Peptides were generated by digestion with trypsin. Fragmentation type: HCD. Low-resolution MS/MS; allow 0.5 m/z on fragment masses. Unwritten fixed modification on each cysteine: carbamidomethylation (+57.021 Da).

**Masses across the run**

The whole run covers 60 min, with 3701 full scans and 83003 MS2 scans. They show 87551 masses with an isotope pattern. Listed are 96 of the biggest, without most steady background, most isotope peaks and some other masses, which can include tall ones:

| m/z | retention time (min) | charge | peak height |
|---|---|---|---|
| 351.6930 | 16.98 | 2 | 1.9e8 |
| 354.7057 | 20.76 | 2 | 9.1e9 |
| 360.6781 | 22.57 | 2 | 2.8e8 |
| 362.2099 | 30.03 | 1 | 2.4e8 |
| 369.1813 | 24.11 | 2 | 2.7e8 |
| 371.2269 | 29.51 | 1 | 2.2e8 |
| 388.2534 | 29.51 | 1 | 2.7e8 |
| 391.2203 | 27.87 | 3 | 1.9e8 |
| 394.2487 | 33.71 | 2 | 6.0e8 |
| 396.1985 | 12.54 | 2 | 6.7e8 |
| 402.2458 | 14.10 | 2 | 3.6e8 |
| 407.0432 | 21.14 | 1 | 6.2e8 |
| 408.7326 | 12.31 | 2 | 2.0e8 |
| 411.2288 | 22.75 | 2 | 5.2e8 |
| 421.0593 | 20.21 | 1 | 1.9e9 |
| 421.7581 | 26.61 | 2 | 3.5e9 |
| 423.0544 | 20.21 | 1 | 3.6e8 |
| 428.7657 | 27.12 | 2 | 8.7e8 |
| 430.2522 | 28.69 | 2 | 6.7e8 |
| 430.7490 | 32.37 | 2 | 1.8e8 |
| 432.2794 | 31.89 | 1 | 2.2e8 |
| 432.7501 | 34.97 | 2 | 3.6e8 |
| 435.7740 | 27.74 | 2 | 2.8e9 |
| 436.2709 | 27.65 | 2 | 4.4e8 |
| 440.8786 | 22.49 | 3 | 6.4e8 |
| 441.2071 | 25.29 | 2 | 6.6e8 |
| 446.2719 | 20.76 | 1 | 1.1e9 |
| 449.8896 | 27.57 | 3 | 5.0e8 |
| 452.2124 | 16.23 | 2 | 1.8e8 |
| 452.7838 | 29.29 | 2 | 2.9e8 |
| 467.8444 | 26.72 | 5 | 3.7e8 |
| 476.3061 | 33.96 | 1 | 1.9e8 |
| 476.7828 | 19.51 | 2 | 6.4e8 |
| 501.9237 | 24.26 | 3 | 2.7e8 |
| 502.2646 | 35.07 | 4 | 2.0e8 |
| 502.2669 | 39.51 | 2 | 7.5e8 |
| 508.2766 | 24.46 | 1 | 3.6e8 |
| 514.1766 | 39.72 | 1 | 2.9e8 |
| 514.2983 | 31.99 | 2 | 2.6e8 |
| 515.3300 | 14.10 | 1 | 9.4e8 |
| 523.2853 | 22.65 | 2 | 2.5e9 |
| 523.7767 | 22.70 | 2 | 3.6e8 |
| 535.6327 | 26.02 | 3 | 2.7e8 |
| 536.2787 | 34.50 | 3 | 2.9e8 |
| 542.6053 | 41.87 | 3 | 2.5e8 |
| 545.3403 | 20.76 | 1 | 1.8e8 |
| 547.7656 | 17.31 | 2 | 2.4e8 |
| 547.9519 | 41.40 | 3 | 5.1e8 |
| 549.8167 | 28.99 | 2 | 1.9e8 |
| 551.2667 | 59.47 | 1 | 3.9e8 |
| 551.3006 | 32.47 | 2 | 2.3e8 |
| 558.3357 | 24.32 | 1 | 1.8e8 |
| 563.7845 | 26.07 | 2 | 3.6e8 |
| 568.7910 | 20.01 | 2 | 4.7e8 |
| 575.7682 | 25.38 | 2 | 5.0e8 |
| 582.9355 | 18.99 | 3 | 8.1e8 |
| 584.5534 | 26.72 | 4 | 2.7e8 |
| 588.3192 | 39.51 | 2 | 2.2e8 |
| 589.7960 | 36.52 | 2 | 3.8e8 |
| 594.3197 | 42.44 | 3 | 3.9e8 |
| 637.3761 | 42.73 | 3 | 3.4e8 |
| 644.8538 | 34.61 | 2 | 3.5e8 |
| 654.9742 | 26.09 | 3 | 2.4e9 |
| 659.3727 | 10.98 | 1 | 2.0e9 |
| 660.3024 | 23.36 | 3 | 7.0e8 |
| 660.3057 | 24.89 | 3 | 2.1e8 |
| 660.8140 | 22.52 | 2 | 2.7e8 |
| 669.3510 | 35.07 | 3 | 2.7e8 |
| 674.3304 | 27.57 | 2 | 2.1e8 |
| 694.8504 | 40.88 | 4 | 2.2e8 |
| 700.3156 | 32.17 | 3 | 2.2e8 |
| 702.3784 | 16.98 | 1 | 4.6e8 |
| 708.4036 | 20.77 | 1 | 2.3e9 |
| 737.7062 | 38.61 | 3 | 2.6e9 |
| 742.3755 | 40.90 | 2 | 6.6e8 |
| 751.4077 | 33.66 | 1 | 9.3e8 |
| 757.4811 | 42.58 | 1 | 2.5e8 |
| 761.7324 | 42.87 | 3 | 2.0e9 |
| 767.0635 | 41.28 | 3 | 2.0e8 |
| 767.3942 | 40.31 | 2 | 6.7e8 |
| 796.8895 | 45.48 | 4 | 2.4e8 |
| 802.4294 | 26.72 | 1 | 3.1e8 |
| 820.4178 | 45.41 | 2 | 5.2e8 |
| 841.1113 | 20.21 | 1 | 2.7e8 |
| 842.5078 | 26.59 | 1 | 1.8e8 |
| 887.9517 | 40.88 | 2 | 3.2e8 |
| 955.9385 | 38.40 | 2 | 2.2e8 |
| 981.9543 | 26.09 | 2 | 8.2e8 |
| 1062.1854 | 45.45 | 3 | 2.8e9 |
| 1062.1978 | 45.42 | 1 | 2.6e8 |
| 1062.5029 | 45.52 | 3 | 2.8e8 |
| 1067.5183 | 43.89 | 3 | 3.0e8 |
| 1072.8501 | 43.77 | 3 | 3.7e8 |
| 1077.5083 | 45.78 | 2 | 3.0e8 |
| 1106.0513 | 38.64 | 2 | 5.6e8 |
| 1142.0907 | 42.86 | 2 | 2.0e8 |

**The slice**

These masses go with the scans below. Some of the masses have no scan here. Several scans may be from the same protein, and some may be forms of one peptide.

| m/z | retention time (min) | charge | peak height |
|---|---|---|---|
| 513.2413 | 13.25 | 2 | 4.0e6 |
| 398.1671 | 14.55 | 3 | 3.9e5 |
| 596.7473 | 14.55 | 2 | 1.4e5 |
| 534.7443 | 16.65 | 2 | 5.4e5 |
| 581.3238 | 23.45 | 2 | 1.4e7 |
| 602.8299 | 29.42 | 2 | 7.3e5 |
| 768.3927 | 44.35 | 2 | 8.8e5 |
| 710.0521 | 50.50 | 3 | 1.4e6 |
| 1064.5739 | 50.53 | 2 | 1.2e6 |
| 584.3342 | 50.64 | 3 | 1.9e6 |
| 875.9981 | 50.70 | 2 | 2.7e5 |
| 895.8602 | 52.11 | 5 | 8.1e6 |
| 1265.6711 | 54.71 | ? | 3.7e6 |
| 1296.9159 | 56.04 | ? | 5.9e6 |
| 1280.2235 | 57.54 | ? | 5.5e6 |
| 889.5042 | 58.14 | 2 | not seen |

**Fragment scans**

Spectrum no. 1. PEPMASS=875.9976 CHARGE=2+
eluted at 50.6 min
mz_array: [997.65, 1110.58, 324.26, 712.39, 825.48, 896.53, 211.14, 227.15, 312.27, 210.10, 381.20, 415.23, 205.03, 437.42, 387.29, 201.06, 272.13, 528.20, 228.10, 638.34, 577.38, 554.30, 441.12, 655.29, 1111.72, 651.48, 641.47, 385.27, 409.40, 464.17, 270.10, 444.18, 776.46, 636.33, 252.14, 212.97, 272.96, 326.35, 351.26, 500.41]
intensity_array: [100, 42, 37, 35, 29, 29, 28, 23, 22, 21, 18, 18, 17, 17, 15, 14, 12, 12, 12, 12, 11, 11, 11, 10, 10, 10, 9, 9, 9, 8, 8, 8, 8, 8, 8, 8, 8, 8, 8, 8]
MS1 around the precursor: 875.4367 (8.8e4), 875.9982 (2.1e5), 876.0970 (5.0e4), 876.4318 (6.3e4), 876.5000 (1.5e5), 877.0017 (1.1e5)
Explained peaks: 312.27 (y2) | 441.12 (y3) | 554.30 (y4) | 655.29 (y5) | 712.39 (y6) | 825.48 (y7) | 896.53 (y8) | 997.65 (y9) | 1110.58 (y10) | 205.03 (b2) | 415.23 (b4) | 528.20 (b5) | 641.47 (b6) | 638.34 (y5-NH3) | 387.29 (a4) | 500.41 (a5) | 1111.72 (y10 iso1)
Hits: {"GM(ox)PILLLTALGTIEHR": "very high"}

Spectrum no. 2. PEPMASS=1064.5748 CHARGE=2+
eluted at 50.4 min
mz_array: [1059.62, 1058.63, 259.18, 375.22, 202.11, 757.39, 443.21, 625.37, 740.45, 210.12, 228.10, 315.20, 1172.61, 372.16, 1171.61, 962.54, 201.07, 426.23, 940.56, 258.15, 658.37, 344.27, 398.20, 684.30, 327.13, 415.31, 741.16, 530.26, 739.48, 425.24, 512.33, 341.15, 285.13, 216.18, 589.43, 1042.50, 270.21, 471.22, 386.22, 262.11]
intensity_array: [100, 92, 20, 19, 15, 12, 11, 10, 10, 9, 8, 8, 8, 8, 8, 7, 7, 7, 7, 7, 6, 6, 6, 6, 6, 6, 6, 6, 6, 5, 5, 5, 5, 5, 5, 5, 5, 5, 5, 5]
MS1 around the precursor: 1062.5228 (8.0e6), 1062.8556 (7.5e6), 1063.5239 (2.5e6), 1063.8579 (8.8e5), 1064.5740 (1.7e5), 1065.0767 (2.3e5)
Explained peaks: 262.11 (y2) | 375.22 (y3) | 589.43 (y5) | 1058.63 (y9) | 1171.61 (y10) | 202.11 (b2) | 259.18 (b3) | 372.16 (b4) | 443.21 (b5) | 530.26 (b6) | 658.37 (b7) | 757.39 (b8) | 425.24 (b5-H2O) | 426.23 (b5-NH3) | 512.33 (b6-H2O) | 739.48 (b8-H2O) | 740.45 (b8-NH3) | 940.56 (b10-NH3) | 344.27 (a4) | 415.31 (a5) | 1042.50 (a11)
Hits: {"NSGLASQVISIPPFQVDLSR": "very high"}

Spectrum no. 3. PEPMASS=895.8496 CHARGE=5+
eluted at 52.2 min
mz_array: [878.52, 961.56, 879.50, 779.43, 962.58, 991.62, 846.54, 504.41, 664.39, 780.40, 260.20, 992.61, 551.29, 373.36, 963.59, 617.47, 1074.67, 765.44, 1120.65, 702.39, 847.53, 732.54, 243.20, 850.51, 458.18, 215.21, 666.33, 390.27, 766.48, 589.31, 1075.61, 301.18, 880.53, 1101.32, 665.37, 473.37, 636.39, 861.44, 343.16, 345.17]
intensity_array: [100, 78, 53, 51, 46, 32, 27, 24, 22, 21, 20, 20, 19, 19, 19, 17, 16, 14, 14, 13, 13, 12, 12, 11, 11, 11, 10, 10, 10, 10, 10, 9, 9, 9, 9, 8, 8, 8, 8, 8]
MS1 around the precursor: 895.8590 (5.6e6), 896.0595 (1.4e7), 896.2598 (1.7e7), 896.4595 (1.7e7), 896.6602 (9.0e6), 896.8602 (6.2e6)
Explained peaks: 878.52 (y6) | 991.62 (y7) | 243.20 (y2-H2O) | 390.27 (y3-H2O) | 879.50 (y6 iso1) | 992.61 (y7 iso1)
Hits: {"AYDTASAERRLSGTPISFILLLSYTSSCVNPIIYCFM(ox)NK": "very low"}

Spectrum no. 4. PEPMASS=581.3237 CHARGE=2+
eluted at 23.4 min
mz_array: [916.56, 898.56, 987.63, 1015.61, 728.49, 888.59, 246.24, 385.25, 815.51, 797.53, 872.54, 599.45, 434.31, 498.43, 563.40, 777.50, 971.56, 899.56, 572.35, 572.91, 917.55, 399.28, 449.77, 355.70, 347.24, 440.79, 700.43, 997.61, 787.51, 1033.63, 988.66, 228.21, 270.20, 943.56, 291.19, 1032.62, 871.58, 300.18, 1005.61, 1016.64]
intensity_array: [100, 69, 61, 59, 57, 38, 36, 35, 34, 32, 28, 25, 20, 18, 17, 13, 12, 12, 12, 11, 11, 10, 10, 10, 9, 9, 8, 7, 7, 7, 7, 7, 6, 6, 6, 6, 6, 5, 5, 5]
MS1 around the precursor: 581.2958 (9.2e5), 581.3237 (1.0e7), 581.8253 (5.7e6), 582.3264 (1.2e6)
Explained peaks: 246.24 (y2) | 347.24 (y3) | 434.31 (y4) | 563.40 (y5) | 777.50 (y7) | 1005.61 (y9) | 270.20 (b2) | 385.25 (b3) | 498.43 (b4) | 599.45 (b5) | 300.18 (b5^2+) | 728.49 (b6) | 815.51 (b7) | 916.56 (b8) | 1015.61 (b9) | 228.21 (y2-H2O) | 797.53 (b7-H2O) | 898.56 (b8-H2O) | 997.61 (b9-H2O) | 700.43 (a6) | 787.51 (a7) | 572.35 (prec-H2O^2+) | 917.55 (b8 iso1) | 1016.64 (b9 iso1)
Hits: {"RLDITESTVK": "high"}

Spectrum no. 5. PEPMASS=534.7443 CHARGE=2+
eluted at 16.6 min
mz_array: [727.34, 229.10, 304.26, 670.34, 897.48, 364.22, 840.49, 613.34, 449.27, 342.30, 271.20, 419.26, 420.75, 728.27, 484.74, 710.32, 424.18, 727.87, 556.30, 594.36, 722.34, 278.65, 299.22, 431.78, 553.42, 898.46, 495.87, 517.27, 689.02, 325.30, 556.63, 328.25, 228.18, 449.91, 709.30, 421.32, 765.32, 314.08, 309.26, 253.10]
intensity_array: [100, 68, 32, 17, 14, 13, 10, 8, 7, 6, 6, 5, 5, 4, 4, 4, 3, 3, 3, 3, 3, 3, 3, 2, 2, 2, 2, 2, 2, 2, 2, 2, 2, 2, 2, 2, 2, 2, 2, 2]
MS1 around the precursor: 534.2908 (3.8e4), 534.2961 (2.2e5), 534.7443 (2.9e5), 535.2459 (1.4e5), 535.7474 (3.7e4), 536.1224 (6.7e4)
Explained peaks: 304.26 (y2) | 419.26 (y3) | 556.30 (y4) | 613.34 (y5) | 670.34 (y6) | 727.34 (y7) | 364.22 (y7^2+) | 840.49 (y8) | 420.75 (y8^2+) | 897.48 (y9) | 449.27 (y9^2+) | 484.74 (y10^2+) | 229.10 (b3) | 342.30 (b4) | 710.32 (y7-NH3) | 898.46 (y9 iso1)
Hits: {"(carb)-GAGLGGGHDER": "high"}

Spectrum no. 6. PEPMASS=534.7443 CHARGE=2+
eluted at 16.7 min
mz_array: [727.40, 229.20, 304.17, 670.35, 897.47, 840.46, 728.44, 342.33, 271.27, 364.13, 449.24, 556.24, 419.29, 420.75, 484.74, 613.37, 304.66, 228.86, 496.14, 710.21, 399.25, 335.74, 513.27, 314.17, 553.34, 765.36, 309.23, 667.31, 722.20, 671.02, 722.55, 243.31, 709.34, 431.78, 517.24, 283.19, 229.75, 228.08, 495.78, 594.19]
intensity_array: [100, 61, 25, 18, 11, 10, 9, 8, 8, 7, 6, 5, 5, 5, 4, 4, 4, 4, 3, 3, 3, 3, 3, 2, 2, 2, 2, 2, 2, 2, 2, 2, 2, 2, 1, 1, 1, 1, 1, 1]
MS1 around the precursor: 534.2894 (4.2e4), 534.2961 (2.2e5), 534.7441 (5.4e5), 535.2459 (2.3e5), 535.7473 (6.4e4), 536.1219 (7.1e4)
Same precursor as scan 5 and at about the same time. The peaks in common include scan 5's y6, y7, y7^2+, y8, y8^2+, y9, y9^2+ and y10^2+.
Explained peaks: 304.17 (y2) | 419.29 (y3) | 556.24 (y4) | 613.37 (y5) | 670.35 (y6) | 335.74 (y6^2+) | 727.40 (y7) | 364.13 (y7^2+) | 840.46 (y8) | 420.75 (y8^2+) | 897.47 (y9) | 449.24 (y9^2+) | 484.74 (y10^2+) | 229.20 (b3) | 342.33 (b4) | 399.25 (b5) | 513.27 (b7) | 765.36 (b9) | 709.34 (y7-H2O) | 314.17 (a4) | 728.44 (y7 iso1)
Hits: {"(carb)-GAGLGGGHDER": "high"}

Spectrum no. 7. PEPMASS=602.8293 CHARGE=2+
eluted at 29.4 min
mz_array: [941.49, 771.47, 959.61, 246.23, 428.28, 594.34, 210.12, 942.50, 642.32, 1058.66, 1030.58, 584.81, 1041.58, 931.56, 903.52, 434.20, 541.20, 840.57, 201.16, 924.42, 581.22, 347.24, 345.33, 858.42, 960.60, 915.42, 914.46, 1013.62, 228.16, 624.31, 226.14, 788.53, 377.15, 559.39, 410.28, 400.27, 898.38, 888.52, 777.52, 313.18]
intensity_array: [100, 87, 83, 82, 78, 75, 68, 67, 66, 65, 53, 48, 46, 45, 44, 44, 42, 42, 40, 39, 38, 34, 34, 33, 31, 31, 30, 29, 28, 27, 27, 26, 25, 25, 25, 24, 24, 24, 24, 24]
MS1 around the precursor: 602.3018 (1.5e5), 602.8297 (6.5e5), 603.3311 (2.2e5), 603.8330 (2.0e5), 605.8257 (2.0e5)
Against scan 4, the neutral mass is about 43.01 Da heavier. The peaks in common include scan 4's y2, y3, y4 and y7. Shifted by that mass: scan 4's b2 to 313.18, b3 to 428.28, b4 to 541.20, b5 to 642.32, b6 to 771.47.
Explained peaks: 246.23 (y2) | 347.24 (y3) | 434.20 (y4) | 777.52 (y7) | 313.18 (b2) | 428.28 (b3) | 541.20 (b4) | 642.32 (b5) | 771.47 (b6) | 858.42 (b7) | 959.61 (b8) | 1058.66 (b9) | 228.16 (y2-H2O) | 410.28 (b3-H2O) | 624.31 (b5-H2O) | 941.49 (b8-H2O) | 400.27 (a3) | 942.50 (b8-H2O iso1) | 960.60 (b8 iso1)
Hits: {"(carb)-RLDITESTVK": "moderate"}

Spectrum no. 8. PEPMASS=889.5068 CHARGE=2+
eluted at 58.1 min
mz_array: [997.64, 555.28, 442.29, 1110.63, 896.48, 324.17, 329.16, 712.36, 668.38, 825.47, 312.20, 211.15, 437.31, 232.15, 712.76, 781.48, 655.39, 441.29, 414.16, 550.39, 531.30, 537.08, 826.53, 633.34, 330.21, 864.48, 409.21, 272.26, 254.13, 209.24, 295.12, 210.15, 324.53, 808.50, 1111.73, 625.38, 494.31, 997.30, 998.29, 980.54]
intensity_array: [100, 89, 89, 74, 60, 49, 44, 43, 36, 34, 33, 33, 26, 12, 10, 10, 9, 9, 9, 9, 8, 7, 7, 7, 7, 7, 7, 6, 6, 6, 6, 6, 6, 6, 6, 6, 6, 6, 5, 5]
Against scan 1, this peptide measures about 27.02 Da heavier. The peaks in common include that scan's y2, y3, y5, y6, y7, y8, y9 and y10. Moved by the same mass: that scan's b2 to 232.15, b4 to 442.29, b5 to 555.28, b6 to 668.38.
Explained peaks: 312.20 (y2) | 441.29 (y3) | 655.39 (y5) | 712.36 (y6) | 825.47 (y7) | 896.48 (y8) | 997.64 (y9) | 1110.63 (y10) | 232.15 (b2) | 329.16 (b3) | 442.29 (b4) | 555.28 (b5) | 668.38 (b6) | 781.48 (b7) | 295.12 (y2-NH3) | 808.50 (y7-NH3) | 980.54 (y9-NH3) | 864.48 (b8-H2O) | 414.16 (a4) | 826.53 (y7 iso1) | 1111.73 (y10 iso1)
Hits: {"(carb)-GMPILLLTALGTIEHR": "high"}

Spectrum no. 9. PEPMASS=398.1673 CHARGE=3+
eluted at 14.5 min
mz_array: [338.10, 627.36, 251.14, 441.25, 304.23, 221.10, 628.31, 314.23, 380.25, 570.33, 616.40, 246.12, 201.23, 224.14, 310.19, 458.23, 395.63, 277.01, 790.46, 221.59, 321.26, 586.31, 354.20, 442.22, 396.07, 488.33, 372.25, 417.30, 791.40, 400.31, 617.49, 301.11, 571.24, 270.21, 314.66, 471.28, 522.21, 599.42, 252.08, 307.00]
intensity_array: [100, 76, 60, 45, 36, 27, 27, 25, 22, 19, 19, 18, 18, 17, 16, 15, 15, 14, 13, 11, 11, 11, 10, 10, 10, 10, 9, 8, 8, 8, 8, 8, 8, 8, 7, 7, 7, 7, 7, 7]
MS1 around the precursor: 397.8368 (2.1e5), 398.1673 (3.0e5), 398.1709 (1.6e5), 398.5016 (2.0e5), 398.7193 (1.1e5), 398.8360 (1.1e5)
Explained peaks: 304.23 (y2) | 441.25 (y3) | 570.33 (y4) | 627.36 (y5) | 314.23 (y5^2+) | 790.46 (y6) | 395.63 (y6^2+) | 270.21 (b3-H2O) | 442.22 (y3 iso1) | 571.24 (y4 iso1) | 628.31 (y5 iso1) | 791.40 (y6 iso1)
Hits: {"EGTDYGEHER": "very high"}

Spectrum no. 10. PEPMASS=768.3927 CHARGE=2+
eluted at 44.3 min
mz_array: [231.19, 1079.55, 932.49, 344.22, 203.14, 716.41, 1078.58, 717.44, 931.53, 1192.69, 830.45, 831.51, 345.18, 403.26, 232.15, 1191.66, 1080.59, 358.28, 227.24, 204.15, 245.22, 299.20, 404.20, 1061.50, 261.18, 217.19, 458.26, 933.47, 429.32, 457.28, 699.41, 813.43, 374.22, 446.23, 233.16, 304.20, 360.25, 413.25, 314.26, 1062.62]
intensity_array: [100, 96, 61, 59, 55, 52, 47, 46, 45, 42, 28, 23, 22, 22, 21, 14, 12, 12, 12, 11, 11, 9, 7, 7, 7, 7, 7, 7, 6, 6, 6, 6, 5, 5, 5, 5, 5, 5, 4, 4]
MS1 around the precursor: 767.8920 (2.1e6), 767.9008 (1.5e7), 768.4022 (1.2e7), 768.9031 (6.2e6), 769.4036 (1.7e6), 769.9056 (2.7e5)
Explained peaks: 304.20 (y2) | 403.26 (y3) | 716.41 (y6) | 932.49 (y8) | 1079.55 (y9) | 1192.69 (y10) | 231.19 (b2) | 344.22 (b3) | 457.28 (b4) | 699.41 (y6-NH3) | 813.43 (y7-H2O) | 1061.50 (y9-H2O) | 203.14 (a2) | 429.32 (a4) | 404.20 (y3 iso1) | 933.47 (y8 iso1) | 1080.59 (y9 iso1)
Hits: {"VMLLFTN(deam)PTDVER": "high"}

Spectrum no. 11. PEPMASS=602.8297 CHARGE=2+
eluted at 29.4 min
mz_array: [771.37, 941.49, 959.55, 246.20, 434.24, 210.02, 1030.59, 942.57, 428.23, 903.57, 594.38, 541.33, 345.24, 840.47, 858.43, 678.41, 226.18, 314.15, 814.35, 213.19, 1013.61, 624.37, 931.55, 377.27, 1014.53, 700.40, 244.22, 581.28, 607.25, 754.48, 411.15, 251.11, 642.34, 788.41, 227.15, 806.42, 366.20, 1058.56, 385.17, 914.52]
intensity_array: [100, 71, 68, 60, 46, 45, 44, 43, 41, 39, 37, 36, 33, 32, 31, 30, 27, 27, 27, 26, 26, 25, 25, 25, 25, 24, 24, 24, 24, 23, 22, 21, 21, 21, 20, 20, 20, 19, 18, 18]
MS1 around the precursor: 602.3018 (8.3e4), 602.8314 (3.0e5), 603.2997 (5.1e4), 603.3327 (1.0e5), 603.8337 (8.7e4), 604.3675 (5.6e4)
Explained peaks: 246.20 (y2) | 434.24 (y4) | 428.23 (b3) | 541.33 (b4) | 642.34 (b5) | 771.37 (b6) | 858.43 (b7) | 959.55 (b8) | 1058.56 (b9) | 411.15 (b3-NH3) | 624.37 (b5-H2O) | 840.47 (b7-H2O) | 941.49 (b8-H2O) | 942.57 (b8-H2O iso1)
Hits: {"(carb)-RLDITESTVK": "low"}

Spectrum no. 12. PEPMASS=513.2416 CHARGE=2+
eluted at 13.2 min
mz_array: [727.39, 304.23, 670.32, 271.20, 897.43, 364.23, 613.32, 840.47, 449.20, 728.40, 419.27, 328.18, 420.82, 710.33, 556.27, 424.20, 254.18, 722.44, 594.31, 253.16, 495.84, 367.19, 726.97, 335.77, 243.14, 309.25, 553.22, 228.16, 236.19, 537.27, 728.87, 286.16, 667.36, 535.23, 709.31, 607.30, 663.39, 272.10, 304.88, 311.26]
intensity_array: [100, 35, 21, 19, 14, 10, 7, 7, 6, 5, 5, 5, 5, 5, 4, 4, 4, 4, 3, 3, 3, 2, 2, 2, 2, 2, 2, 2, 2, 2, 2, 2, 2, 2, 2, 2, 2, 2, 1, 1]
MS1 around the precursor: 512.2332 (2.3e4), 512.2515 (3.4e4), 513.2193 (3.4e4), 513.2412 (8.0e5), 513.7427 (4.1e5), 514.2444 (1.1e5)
Relative to scan 5, the neutral mass is about 43.01 Da lighter. Shared peaks include scan 5's y5, y6, y7, y7^2+, y8, y8^2+, y9 and y9^2+.
Explained peaks: 304.23 (y2) | 419.27 (y3) | 556.27 (y4) | 613.32 (y5) | 670.32 (y6) | 335.77 (y6^2+) | 727.39 (y7) | 364.23 (y7^2+) | 840.47 (y8) | 420.82 (y8^2+) | 897.43 (y9) | 449.20 (y9^2+) | 607.30 (b8) | 722.44 (b9) | 710.33 (y7-NH3) | 271.20 (a4) | 328.18 (a5) | 728.40 (y7 iso1)
Hits: {"GAGLGGGHDER": "very high"}

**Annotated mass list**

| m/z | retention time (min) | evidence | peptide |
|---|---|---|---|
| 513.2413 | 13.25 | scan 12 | GAGLGGGHDER |
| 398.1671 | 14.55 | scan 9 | EGTDYGEHER |
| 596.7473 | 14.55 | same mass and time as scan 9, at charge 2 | EGTDYGEHER |
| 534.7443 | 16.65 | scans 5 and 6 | (carb)-GAGLGGGHDER |
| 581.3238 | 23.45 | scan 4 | RLDITESTVK |
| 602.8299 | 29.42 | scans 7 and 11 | (carb)-RLDITESTVK (uncertain) |
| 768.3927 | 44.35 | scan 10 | VMLLFTN(deam)PTDVER |
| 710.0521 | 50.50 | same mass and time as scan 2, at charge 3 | NSGLASQVISIPPFQVDLSR |
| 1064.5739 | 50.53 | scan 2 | NSGLASQVISIPPFQVDLSR |
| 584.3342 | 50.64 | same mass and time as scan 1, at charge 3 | GM(ox)PILLLTALGTIEHR |
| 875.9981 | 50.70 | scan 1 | GM(ox)PILLLTALGTIEHR |
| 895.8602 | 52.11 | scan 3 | AYDTASAERRLSGTPISFILLLSYTSSCVNPIIYCFM(ox)NK (only a guess) |
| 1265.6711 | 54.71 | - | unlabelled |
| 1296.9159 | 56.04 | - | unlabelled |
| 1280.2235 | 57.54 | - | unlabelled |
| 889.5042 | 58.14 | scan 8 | (carb)-GMPILLLTALGTIEHR |